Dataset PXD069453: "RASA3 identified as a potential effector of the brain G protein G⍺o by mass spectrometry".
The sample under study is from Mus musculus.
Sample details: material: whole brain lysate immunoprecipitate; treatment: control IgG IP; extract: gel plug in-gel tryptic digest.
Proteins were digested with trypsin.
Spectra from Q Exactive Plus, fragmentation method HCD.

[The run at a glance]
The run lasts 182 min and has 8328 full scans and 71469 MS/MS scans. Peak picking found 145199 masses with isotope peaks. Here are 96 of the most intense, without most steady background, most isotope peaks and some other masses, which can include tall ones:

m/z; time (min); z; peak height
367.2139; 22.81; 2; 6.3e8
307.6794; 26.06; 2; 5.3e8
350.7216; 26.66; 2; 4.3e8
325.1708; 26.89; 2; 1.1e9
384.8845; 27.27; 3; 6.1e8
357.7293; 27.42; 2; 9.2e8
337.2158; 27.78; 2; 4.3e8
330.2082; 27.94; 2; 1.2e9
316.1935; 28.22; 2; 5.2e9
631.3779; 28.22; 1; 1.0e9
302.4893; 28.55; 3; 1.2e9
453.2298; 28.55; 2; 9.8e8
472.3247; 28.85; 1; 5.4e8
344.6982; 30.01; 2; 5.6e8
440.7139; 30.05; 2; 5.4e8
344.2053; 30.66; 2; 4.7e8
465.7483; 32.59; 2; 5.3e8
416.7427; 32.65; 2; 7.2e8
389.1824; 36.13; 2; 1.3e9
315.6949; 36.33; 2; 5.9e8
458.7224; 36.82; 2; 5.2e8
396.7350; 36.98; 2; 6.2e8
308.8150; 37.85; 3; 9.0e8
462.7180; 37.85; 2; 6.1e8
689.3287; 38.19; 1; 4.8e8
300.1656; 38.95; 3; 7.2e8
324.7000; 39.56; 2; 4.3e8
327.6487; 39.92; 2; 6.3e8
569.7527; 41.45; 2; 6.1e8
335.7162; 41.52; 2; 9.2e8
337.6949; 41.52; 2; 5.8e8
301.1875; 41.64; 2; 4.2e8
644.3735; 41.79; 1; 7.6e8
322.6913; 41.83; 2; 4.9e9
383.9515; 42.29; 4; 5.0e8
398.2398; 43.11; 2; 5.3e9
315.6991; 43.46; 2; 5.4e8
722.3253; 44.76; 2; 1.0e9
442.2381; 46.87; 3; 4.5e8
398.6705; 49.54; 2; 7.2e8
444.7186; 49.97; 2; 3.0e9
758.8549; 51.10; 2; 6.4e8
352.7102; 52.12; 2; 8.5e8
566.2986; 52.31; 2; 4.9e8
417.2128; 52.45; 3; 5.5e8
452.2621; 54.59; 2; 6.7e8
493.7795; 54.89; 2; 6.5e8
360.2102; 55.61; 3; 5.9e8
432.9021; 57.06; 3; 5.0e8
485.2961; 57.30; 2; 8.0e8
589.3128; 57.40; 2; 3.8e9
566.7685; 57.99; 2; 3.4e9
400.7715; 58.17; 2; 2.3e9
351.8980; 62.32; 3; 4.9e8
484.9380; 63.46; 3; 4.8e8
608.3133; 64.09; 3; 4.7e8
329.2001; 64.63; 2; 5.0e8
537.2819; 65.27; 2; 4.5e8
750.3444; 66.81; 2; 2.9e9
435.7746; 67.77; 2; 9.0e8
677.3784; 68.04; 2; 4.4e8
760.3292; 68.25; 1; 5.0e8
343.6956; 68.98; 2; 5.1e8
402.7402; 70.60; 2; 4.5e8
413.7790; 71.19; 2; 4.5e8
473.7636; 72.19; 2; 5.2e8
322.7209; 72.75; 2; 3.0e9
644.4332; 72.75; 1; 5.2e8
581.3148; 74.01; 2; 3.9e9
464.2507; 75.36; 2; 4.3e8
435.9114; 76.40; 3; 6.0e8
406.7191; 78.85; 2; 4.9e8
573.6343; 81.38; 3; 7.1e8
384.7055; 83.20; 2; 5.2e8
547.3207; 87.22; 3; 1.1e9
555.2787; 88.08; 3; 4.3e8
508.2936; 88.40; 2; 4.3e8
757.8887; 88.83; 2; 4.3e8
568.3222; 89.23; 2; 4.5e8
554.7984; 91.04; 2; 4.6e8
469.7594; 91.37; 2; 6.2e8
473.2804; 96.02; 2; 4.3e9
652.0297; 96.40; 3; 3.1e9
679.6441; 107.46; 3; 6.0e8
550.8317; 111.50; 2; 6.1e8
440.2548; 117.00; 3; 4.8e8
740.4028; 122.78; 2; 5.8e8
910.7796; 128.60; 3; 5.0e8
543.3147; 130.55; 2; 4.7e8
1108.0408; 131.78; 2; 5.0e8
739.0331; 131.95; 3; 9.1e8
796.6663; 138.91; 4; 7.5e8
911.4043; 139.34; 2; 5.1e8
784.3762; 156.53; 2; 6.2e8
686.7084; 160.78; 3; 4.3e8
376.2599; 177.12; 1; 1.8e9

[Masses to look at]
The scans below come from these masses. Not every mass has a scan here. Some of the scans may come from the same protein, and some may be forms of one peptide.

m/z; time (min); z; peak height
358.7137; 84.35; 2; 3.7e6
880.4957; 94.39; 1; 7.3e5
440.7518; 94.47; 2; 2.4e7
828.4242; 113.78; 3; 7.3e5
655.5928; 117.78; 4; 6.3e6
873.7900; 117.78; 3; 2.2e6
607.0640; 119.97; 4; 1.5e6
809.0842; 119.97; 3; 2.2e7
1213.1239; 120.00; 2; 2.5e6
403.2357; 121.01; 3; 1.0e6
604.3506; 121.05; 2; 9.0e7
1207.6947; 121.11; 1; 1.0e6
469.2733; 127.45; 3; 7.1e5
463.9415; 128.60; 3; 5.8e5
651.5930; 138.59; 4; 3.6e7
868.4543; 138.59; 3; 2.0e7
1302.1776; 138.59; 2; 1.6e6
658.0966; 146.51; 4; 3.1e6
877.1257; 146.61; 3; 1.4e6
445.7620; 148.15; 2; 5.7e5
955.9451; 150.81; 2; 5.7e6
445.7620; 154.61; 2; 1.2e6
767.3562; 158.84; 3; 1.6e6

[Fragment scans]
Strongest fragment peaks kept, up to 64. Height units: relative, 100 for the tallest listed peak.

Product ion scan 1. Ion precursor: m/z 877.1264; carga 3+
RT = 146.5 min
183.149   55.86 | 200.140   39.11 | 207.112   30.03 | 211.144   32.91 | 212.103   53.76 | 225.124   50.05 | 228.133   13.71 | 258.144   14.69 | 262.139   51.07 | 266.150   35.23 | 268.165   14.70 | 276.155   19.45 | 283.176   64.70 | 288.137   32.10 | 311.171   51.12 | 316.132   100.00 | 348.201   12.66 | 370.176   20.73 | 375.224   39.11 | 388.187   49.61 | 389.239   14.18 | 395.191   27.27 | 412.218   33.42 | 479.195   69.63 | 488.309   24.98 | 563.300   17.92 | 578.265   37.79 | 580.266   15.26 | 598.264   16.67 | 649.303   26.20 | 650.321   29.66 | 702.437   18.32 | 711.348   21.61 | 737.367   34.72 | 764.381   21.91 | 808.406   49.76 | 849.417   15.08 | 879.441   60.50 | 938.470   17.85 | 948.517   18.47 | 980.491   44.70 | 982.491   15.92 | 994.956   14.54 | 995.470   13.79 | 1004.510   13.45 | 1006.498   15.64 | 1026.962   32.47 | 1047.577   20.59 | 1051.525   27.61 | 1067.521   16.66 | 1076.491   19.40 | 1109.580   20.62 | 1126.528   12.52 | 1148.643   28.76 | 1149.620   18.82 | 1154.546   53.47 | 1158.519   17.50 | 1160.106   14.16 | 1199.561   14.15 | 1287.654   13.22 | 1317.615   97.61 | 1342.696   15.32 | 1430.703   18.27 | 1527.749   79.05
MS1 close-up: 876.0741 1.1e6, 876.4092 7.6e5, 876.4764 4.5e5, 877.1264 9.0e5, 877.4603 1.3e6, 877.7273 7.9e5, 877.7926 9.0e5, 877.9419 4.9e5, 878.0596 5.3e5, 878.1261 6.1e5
Identified fragments: 283.176 a3+; 879.441 y16++; 212.103 b2+; 311.171 b3+; 262.139 y2+; 375.224 y3+; 412.218 b4+; 395.191 b4-NH3+; 488.309 y4+; 1109.580 y20++; 1047.577 y9+; 702.437 y6+; 1342.696 y12+; 849.417 b16++; 258.144 internal GVT; 1160.106 y21++; 1004.510 y18++; 348.201 internal PLH
Sequence: (+26.02)-QGVTPLHLASQEGHTDMVTLLLDK 0.85

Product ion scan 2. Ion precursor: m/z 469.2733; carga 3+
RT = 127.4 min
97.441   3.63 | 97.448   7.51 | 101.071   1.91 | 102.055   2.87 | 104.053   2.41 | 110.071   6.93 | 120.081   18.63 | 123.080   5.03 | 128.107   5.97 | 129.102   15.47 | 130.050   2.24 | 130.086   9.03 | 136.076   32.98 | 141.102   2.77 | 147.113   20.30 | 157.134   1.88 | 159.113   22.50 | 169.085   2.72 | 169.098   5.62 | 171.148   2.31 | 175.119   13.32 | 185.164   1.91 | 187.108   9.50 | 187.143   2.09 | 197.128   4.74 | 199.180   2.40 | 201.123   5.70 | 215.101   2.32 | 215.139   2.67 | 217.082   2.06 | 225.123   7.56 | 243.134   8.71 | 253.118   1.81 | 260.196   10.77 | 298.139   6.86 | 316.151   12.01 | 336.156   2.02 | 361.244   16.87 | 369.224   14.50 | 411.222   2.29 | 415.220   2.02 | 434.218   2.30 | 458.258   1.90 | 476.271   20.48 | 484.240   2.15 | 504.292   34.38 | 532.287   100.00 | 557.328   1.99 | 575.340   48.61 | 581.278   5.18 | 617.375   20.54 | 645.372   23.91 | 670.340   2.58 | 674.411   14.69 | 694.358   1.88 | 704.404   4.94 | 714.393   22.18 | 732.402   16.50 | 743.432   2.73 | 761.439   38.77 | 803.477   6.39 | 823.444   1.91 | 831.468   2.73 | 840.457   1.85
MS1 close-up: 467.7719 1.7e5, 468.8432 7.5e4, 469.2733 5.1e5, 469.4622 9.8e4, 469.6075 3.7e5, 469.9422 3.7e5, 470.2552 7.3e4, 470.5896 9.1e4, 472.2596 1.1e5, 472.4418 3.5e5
Identified fragments: 532.287 b4+; 575.340 y5+; 761.439 y7+; 504.292 a4+; 136.076 Imm-Y; 645.372 b5+; 159.113 internal SV-CO; 714.393 b6-H2O+; 617.375 a5+; 476.271 y4+; 147.113 y1+; 361.244 y3+; 732.402 b6+; 129.102 y1-H2O+; 674.411 y6+; 369.224 b3+; 316.151 internal VDT; 260.196 y2+; 187.108 internal SV; 130.086 y1-NH3+; 298.139 internal VDT-H2O; 803.477 a7+; 201.123 internal IS; 169.098 internal SV-H2O; 704.404 a6+; 197.128 internal TL-H2O; 743.432 y7-H2O+; 831.468 b7+; 215.139 internal TL; 215.101 internal VD; 187.143 internal TL-CO; 217.082 internal DT; 415.220 internal VVDT; 557.328 y5-H2O+; 458.258 y4-H2O+
Sequence: (+42.01)-RLGYISVVDTLK 0.85

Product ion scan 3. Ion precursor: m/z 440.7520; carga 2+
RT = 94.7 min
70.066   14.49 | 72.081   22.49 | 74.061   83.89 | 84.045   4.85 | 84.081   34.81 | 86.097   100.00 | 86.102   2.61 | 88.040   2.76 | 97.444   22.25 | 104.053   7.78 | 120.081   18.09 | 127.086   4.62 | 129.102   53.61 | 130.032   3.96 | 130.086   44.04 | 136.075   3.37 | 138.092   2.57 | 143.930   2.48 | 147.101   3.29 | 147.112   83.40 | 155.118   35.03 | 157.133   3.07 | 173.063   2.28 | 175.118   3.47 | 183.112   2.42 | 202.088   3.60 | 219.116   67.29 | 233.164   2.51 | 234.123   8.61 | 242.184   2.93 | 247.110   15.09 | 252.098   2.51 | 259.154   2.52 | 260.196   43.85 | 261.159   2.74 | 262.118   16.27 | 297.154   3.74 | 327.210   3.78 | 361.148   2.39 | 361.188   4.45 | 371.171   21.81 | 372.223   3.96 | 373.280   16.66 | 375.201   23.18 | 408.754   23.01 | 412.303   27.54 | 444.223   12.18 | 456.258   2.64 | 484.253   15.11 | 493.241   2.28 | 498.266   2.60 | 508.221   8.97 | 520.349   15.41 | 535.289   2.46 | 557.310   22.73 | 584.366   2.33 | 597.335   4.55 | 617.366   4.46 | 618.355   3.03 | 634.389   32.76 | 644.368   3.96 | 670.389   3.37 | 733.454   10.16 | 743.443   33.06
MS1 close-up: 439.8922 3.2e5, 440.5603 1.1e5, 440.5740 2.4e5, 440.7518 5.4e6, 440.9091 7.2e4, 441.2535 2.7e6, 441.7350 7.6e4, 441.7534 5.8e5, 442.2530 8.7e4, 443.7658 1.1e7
Identified fragments: 86.097 Imm-L/I; 147.112 y1+; 219.116 a2+; 129.102 y1-H2O+; 130.086 y1-NH3+; 260.196 y2+; 84.081 Imm-K-NH3; 634.389 y5+; 375.201 internal NFL; 408.754 p-CH4SO++; 557.310 b5-CH4SO+; 72.081 Imm-V; 120.081 Imm-F; 373.280 y3+; 262.118 internal NF; 520.349 y4+; 247.110 b2+; 444.223 b4-CH4SO+; 733.454 y6+; 508.221 b4+; 234.123 internal NF-CO; 104.053 Imm-M; 617.366 y5-NH3+; 361.188 internal VNF; 297.154 b3-CH4SO+; 670.389 b6-CH4SO+; 242.184 y2-H2O+; 261.159 internal FL; 233.164 internal FL-CO; 183.112 b2-CH4SO+; 361.148 b3+
Sequence: M(+15.99)VNFLLK 0.99

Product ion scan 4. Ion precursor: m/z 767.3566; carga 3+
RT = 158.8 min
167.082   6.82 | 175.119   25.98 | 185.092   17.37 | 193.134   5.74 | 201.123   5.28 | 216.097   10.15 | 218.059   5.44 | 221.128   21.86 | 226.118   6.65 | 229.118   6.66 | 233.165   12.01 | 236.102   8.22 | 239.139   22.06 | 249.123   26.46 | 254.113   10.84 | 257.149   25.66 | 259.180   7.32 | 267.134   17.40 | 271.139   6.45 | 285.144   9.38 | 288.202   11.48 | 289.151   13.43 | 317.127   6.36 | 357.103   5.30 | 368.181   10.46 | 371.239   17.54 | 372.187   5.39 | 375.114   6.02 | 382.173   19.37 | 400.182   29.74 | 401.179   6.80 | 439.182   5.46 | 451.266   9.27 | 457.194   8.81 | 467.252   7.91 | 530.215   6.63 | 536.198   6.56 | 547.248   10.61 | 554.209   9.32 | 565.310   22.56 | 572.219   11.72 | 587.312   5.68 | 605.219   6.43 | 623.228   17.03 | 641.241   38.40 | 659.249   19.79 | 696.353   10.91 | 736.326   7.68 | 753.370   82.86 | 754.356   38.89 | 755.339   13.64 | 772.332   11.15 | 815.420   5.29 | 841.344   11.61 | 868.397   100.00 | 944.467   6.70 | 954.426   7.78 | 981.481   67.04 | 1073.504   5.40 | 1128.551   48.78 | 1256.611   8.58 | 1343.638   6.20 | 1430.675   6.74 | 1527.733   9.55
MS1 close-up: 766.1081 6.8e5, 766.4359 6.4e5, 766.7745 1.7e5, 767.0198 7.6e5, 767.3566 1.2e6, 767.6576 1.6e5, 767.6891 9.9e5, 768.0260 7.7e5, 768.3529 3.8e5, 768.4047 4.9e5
Identified fragments: 868.397 y7+; 753.370 y6+; 981.481 y8+; 1128.551 y9+; 400.182 internal PSSQ; 175.119 y1+; 565.310 y4+; 185.092 internal PS; 288.202 y2+; 696.353 y5+; 547.248 internal PSSQF; 216.097 internal SQ; 1527.733 y13+; 451.266 y3+; 1256.611 y10+; 167.082 internal PS-H2O; 1430.675 y12+; 229.118 internal LD; 1343.638 y11+; 375.114 internal GDDS; 201.123 internal SL
Sequence: (+43.01)-ELGDDSLPSSQFLDGMNYLR 0.55

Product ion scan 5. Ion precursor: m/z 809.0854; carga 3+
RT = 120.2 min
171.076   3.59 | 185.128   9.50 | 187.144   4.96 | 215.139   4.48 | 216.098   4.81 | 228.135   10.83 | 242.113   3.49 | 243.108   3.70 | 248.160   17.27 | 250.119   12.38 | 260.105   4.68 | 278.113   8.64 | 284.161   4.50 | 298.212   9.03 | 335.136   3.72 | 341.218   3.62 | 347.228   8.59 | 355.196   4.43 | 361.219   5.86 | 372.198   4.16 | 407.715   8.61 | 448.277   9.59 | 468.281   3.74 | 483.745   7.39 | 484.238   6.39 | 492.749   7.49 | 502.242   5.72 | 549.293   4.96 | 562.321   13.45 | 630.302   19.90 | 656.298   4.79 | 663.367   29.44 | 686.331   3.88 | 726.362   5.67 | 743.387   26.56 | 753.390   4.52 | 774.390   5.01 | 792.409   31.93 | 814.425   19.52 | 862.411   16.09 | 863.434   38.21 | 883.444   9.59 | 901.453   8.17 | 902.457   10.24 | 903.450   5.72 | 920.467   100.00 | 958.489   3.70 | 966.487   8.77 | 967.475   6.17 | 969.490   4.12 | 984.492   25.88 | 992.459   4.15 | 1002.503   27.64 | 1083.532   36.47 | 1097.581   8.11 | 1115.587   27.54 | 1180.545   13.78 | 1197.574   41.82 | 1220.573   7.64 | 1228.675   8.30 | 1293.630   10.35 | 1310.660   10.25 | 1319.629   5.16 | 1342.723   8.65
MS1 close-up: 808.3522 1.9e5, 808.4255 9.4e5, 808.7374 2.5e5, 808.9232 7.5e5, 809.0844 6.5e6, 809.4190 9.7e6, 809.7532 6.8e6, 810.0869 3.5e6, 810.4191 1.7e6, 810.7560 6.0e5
Identified fragments: 920.467 y9+; 1197.574 y11+; 1083.532 y10+; 792.409 y7+; 663.367 y6+; 1002.503 b9+; 1115.587 b10+; 743.387 b6+; 984.492 b9-H2O+; 630.302 b5+; 814.425 b7+; 248.160 y2+; 1180.545 y11-NH3+; 562.321 y5+; 250.119 internal NY-CO; 228.135 internal LN; 1293.630 y12-NH3+; 1310.660 y12+; 902.457 y9-H2O+; 448.277 y4+; 883.444 b8-H2O+; 185.128 internal IA; 1342.723 b12+; 278.113 internal NY; 407.715 b7++; 347.228 y3+; 1228.675 b11+; 901.453 b8+; 1097.581 b10-H2O+; 492.749 b9-H2O++; 484.238 b4-H2O+; 903.450 y9-NH3+; 502.242 b4+; 726.362 b6-NH3+; 549.293 b10-H2O++; 187.144 internal TL-CO; 216.098 internal TN; 260.105 internal QM; 753.390 b13++; 215.139 internal TL; 372.198 b6++; 335.136 internal NYG; 243.108 internal NQ; 341.218 internal LLN
Sequence: KNQMQIASTLLNYGAETNTVTK 0.99

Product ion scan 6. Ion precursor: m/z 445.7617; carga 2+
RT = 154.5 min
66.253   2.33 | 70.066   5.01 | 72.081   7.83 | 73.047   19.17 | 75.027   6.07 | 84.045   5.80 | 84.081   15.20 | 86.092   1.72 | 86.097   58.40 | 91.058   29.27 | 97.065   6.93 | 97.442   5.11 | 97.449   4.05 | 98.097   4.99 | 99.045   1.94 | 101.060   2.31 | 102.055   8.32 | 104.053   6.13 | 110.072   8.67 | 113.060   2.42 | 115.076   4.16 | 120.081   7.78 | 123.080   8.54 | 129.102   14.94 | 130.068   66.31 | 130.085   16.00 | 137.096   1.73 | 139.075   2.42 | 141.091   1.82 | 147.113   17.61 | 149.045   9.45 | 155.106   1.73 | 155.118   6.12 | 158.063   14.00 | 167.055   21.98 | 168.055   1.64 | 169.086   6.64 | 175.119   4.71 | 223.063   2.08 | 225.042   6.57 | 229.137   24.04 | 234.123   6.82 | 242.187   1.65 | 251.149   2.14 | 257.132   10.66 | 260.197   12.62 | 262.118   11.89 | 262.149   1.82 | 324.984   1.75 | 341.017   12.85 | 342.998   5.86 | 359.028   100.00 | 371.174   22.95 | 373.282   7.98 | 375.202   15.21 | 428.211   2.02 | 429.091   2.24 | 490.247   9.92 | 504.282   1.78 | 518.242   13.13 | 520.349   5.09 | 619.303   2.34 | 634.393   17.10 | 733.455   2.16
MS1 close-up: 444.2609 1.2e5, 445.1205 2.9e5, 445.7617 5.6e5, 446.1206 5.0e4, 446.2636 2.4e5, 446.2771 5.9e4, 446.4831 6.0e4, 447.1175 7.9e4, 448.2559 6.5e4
Compared with scan 3, this peptide measures about 10.02 Da heavier. Shared peaks include scan 3's y1+, y2+, y3+, y4+, y5+ and y6+. Moved by the same mass: scan 3's b2+ to 257.132, b3+ to 371.174, b4+ to 518.242.
Identified fragments: 130.068 a1+; 86.097 Imm-L/I; 229.137 a2+; 371.174 b3+; 147.113 y1+; 634.393 y5+; 130.085 y1-NH3+; 375.202 internal NFL; 84.081 Imm-K-NH3; 129.102 y1-H2O+; 158.063 b1+; 518.242 b4+; 260.197 y2+; 262.118 internal NF; 257.132 b2+; 490.247 a4+; 373.282 y3+; 72.081 Imm-V; 120.081 Imm-F; 234.123 internal NF-CO; 104.053 Imm-M; 520.349 y4+; 733.455 y6+; 242.187 y2-H2O+
Sequence: (+26.02)-MVNFLLK 0.90

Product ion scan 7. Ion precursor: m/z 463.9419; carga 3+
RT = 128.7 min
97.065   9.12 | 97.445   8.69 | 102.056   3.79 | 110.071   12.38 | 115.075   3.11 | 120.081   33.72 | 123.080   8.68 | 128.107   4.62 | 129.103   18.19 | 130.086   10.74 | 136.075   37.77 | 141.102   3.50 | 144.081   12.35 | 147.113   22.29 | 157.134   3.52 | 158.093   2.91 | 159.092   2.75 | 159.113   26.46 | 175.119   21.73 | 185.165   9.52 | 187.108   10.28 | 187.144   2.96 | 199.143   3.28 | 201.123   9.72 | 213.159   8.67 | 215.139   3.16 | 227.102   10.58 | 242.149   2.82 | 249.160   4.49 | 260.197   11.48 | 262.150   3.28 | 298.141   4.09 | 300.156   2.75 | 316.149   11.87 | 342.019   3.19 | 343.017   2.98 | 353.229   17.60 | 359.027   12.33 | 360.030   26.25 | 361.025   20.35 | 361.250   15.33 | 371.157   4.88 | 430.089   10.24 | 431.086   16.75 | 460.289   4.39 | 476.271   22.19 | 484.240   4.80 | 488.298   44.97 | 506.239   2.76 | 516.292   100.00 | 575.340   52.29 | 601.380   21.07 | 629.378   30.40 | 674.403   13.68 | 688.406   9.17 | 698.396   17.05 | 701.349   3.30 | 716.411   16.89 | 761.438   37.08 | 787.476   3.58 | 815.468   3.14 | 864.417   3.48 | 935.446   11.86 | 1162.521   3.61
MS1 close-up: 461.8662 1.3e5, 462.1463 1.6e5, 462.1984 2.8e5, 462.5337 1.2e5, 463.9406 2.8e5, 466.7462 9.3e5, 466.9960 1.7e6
Compared with scan 2, the neutral mass is about 15.99 Da lighter. Shared peaks include scan 2's y1+, y2+, y4+, y5+, y6+ and y7+. Moved by the same mass: scan 2's b3+ to 353.229, b4+ to 516.292, b5+ to 629.378, b6+ to 716.411.
Identified fragments: 516.292 b4+; 575.340 y5+; 488.298 a4+; 136.075 Imm-Y; 761.438 y7+; 629.378 b5+; 159.113 internal SV-CO; 147.113 y1+; 476.271 y4+; 601.380 a5+; 129.103 y1-H2O+; 353.229 b3+; 698.396 b6-H2O+; 716.411 b6+; 674.403 y6+; 316.149 internal VDT; 260.197 y2+; 130.086 y1-NH3+; 187.108 internal SV; 201.123 internal IS; 298.141 internal VDT-H2O; 199.143 internal VV; 215.139 internal TL; 187.144 internal TL-CO
Sequence: (+26.02)-RLGYISVVDTLK 0.85

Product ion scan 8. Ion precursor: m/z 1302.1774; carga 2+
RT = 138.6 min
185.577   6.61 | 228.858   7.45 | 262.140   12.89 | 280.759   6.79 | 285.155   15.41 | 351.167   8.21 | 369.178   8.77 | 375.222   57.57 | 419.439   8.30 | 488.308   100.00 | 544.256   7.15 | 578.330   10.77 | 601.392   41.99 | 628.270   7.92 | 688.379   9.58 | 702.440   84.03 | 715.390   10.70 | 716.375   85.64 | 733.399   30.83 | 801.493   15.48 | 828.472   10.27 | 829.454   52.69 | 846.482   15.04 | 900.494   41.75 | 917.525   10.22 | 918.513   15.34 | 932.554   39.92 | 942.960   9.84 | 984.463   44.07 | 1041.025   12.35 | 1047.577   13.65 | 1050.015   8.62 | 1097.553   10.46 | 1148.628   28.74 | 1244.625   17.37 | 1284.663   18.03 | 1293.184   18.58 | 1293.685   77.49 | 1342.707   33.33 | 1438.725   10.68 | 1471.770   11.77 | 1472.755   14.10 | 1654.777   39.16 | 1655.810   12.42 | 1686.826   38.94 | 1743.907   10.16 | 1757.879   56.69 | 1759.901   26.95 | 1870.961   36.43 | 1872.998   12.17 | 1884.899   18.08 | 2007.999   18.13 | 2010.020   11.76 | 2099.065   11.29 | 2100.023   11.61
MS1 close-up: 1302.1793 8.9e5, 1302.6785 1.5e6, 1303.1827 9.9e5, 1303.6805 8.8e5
Against scan 1, this peptide measures about 26.02 Da lighter. Recurring here: scan 1's y2+, y3+, y4+, y6+, y9+ and y12+. Moved by the same mass: that scan's b3+ to 285.155.
Identified fragments: 488.308 y4+; 716.375 b7-NH3+; 702.440 y6+; 1293.685 p-NH3++; 375.222 y3+; 1757.879 y16+; 829.454 b8-NH3+; 601.392 y5+; 900.494 b9-NH3+; 932.554 y8+; 1654.777 b16-NH3+; 1686.826 y15+; 1870.961 y17+; 1342.707 y12+; 733.399 b7+; 1148.628 y10+; 1293.184 p-H2O++; 2007.999 y18+; 1884.899 b18-NH3+; 1244.625 b12-NH3+; 285.155 b3+; 846.482 b8+; 1047.577 y9+; 262.140 y2+; 1471.770 y13+; 578.330 b6-H2O+; 715.390 b7-H2O+; 1438.725 b14-NH3+; 828.472 b8-H2O+; 917.525 b9+; 942.960 b18-NH3++; 369.178 b4-NH3+; 1050.015 b20-NH3++
Sequence: QGVTPLHLASQEGHTDMVTLLLDK 0.99

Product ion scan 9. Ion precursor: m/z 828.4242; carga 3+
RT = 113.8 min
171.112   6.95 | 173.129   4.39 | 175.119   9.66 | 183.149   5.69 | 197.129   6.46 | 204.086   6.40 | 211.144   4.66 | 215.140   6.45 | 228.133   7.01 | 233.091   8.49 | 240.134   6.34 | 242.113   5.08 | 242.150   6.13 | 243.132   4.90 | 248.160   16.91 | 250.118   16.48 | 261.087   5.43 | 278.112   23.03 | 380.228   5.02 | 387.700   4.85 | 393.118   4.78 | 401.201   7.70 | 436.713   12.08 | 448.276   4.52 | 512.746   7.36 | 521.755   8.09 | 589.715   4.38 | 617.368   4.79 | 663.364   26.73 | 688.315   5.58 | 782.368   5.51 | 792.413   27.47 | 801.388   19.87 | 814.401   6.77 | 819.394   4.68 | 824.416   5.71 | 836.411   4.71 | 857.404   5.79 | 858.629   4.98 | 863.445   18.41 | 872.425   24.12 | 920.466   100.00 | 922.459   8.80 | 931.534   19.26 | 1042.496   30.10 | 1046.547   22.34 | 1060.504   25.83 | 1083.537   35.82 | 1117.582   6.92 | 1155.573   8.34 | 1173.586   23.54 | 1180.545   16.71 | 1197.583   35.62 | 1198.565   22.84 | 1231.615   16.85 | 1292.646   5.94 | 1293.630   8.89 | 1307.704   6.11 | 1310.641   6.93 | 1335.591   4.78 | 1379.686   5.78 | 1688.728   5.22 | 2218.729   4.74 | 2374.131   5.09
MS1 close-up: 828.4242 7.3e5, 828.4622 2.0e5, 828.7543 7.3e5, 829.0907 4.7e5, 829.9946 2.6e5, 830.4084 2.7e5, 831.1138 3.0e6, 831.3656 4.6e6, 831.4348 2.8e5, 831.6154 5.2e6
Relative to scan 5, the neutral mass is about 58.02 Da heavier. Shared peaks include scan 5's y2+, y4+, y6+, y7+, y9+, y10+, y11+ and y12+. Shifted by that mass, divided by the ion's charge: that scan's b5+ to 688.315, b6+ to 801.388, b6++ to 401.201, b7+ to 872.425, b7++ to 436.713.
Identified fragments: 920.466 y9+; 1083.537 y10+; 1197.583 y11+; 1042.496 b9-H2O+; 792.413 y7+; 663.364 y6+; 1060.504 b9+; 872.425 b7+; 1173.586 b10+; 278.112 internal NY; 801.388 b6+; 863.445 y8+; 248.160 y2+; 1180.545 y11-NH3+; 250.118 internal NY-CO; 436.713 b7++; 1293.630 y12-NH3+; 1155.573 b10-H2O+; 521.755 b9-H2O++; 401.201 b6++; 228.133 internal LN; 171.112 b1+; 1310.641 y12+; 197.129 internal TL-H2O; 215.140 internal TL; 242.150 internal QI; 1292.646 y12-H2O+; 688.315 b5+; 387.700 y7-H2O++; 448.276 y4+
Sequence: (+42.01)-KNQM(+15.99)QIASTLLNYGAETNTVTK 0.90

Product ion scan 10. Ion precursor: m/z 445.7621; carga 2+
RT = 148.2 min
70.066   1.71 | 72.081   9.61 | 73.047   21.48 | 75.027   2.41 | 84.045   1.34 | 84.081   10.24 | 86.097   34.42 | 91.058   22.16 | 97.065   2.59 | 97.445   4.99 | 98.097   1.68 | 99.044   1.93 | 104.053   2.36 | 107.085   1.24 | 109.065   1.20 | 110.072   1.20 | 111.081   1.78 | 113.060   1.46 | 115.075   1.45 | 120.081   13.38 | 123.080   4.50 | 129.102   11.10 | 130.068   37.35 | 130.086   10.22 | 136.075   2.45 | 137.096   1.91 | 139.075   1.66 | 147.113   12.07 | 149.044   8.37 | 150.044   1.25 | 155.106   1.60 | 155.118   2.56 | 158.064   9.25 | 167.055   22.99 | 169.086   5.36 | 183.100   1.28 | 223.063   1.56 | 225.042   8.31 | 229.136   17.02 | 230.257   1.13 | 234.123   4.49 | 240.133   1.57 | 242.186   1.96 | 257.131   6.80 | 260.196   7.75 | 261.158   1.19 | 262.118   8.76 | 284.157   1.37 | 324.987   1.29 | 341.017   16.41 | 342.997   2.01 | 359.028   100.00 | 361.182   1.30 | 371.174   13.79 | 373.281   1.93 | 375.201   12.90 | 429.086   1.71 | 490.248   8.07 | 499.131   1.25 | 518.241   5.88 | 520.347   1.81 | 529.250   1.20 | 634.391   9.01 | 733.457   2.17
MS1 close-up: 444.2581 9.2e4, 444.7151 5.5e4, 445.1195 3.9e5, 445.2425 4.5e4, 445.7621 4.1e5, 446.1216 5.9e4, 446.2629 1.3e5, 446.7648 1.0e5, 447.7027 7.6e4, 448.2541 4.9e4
The same precursor as scan 6, but 6 min earlier. Shared peaks include scan 6's b3+, b4+, y1+, y2+, y3+, y4+, y5+ and y6+.
Identified fragments: 130.068 a1+; 86.097 Imm-L/I; 229.136 a2+; 371.174 b3+; 120.081 Imm-F; 375.201 internal NFL; 147.113 y1+; 129.102 y1-H2O+; 84.081 Imm-K-NH3; 130.086 y1-NH3+; 72.081 Imm-V; 158.064 b1+; 634.391 y5+; 490.248 a4+; 260.196 y2+; 257.131 b2+; 518.241 b4+; 104.053 Imm-M; 733.457 y6+; 242.186 y2-H2O+; 373.281 y3+; 520.347 y4+
Sequence: (+26.02)-MVNFLLK 0.90

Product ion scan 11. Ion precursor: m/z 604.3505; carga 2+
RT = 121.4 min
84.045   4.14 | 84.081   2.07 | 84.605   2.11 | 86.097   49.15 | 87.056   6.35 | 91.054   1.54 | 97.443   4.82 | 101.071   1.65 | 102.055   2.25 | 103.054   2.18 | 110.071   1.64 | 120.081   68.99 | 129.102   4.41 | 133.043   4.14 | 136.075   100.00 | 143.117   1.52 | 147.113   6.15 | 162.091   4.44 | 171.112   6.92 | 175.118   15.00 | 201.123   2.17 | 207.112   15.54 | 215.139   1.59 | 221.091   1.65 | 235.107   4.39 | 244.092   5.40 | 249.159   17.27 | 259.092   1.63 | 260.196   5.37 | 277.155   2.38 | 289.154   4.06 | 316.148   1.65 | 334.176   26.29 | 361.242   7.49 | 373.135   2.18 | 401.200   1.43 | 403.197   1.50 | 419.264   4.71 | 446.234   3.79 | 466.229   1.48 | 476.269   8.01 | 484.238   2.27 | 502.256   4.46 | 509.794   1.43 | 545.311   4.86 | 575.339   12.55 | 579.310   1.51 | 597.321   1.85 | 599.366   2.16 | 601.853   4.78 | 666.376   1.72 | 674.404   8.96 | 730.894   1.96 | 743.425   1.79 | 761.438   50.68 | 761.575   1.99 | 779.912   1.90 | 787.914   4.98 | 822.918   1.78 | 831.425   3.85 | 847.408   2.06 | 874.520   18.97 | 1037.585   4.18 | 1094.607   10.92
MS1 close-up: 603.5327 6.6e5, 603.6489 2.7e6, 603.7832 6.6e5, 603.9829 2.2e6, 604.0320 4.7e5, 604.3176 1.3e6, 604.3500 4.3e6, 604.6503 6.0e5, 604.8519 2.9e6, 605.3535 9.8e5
Compared with scan 7, this peptide measures about 182.12 Da lighter. Recurring here: that scan's y1+, y2+, y4+, y5+, y6+ and y7+. Moved by the same mass: scan 7's b3+ to 171.112 (b2+ here), b4+ to 334.176 (b3+ here).
Identified fragments: 136.075 Imm-Y; 761.438 y7+; 86.097 Imm-L/I; 334.176 b3+; 874.520 y8+; 249.159 internal YI-CO; 575.339 y5+; 1094.607 y10+; 674.404 y6+; 476.269 y4+; 361.242 y3+; 171.112 b2+; 147.113 y1+; 260.196 y2+; 129.102 y1-H2O+; 1037.585 y9+; 277.155 internal YI; 201.123 internal IS; 84.081 Imm-K-NH3; 743.425 y7-H2O+; 221.091 internal GY; 316.148 internal VDT; 215.139 internal TL; 143.117 a2+; 401.200 internal SVVD
Sequence: LGYISVVDTLK 0.98

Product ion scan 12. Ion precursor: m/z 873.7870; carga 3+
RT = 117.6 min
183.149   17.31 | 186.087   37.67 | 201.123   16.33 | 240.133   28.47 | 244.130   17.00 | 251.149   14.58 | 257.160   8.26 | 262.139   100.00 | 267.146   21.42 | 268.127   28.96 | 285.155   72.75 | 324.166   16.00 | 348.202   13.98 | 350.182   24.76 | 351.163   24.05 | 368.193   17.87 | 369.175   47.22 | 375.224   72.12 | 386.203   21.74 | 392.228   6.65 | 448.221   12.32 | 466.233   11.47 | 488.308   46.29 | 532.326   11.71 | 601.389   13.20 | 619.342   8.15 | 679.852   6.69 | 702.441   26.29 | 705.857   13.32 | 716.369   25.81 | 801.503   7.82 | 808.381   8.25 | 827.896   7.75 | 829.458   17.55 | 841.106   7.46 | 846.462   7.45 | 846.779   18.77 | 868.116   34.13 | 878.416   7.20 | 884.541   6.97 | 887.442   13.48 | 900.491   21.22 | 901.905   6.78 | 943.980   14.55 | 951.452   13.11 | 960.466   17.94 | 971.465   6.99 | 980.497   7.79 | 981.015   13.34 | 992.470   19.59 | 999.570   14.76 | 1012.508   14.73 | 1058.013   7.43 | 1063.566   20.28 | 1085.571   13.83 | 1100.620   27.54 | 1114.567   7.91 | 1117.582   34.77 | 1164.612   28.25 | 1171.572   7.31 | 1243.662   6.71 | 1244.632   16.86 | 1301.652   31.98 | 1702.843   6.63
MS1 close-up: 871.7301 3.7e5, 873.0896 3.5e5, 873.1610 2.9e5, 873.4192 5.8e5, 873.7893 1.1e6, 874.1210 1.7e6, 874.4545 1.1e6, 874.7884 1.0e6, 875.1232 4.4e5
Compared with scan 8, the neutral mass is about 16.00 Da heavier. The peaks in common include that scan's b3+, y2+, y3+, y4+, y5+ and y6+. Shifted by that mass: scan 8's y9+ to 1063.566, y10+ to 1164.612, y15+ to 1702.843.
Identified fragments: 262.139 y2+; 285.155 b3+; 375.224 y3+; 369.175 b4-NH3+; 488.308 y4+; 186.087 b2+; 1117.582 y20++; 868.116 p-NH3+++; 268.127 b3-NH3+; 1164.612 y10+; 1100.620 y10-CH4SO+; 702.441 y6+; 716.369 b7-NH3+; 386.203 b4+; 267.146 b3-H2O+; 900.491 b9-NH3+; 1063.566 y9+; 368.193 b4-H2O+; 829.458 b8-NH3+; 244.130 y2-H2O+; 1244.632 b12-NH3+; 201.123 internal VT; 999.570 y9-CH4SO+; 1012.508 y18++; 251.149 internal LH; 943.980 y17++; 348.202 internal PLH; 1085.571 y20-CH4SO++; 887.442 y16++; 601.389 y5+; 532.326 internal PLHLA; 466.233 b5-NH3+; 257.160 a3+; 801.503 y7+; 827.896 b16-NH3++; 1058.013 b20-NH3++; 884.541 y8-CH4SO+; 679.852 y12++; 1702.843 y15+
Sequence: QGVTPLHLASQEGHTDM(+15.99)VTLLLDK 0.99

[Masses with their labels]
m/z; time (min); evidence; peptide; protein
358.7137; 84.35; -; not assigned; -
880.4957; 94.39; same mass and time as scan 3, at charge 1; M(+15.99)VNFLLK; Ank2
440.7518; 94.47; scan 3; M(+15.99)VNFLLK; Ank2
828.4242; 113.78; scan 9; (+42.01)-KNQM(+15.99)QIASTLLNYGAETNTVTK; Ank2
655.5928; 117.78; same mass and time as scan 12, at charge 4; QGVTPLHLASQEGHTDM(+15.99)VTLLLDK; Ank2
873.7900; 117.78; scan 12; QGVTPLHLASQEGHTDM(+15.99)VTLLLDK; Ank2
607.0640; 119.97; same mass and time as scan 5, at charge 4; KNQMQIASTLLNYGAETNTVTK; Ank2
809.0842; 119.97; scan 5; KNQMQIASTLLNYGAETNTVTK; Ank2
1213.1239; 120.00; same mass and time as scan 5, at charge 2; KNQMQIASTLLNYGAETNTVTK; Ank2
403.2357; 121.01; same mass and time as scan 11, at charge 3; LGYISVVDTLK; Ank2 (or a close relative)
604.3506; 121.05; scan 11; LGYISVVDTLK; Ank2 (or a close relative)
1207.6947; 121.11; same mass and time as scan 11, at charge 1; LGYISVVDTLK; Ank2 (or a close relative)
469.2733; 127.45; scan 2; (+42.01)-RLGYISVVDTLK; Ank2 (or a close relative)
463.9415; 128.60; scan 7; (+26.02)-RLGYISVVDTLK; Ank2 (or a close relative)
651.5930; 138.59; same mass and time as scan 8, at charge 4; QGVTPLHLASQEGHTDMVTLLLDK; Ank2
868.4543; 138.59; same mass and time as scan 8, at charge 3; QGVTPLHLASQEGHTDMVTLLLDK; Ank2
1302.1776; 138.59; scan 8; QGVTPLHLASQEGHTDMVTLLLDK; Ank2
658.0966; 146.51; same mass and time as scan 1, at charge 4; (+26.02)-QGVTPLHLASQEGHTDMVTLLLDK; Ank2
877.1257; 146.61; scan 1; (+26.02)-QGVTPLHLASQEGHTDMVTLLLDK; Ank2
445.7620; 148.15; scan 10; (+26.02)-MVNFLLK; Ank2
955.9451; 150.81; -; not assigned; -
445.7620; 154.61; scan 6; (+26.02)-MVNFLLK; Ank2
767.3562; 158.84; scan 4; (+43.01)-ELGDDSLPSSQFLDGMNYLR (uncertain); Ank2, if the peptide is right

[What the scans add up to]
- Scans 1, 2, 3, 5, 6, 7, 8, 9, 10, 11 and 12: 5 peptides of Ankyrin-2 (Ank2, Q8C8R3). These scans cover residues 639-684, 743-749 and 803-814 of its 3898 residues. 2 of the peptides could also come from a close relative. Scan 4 may belong here too.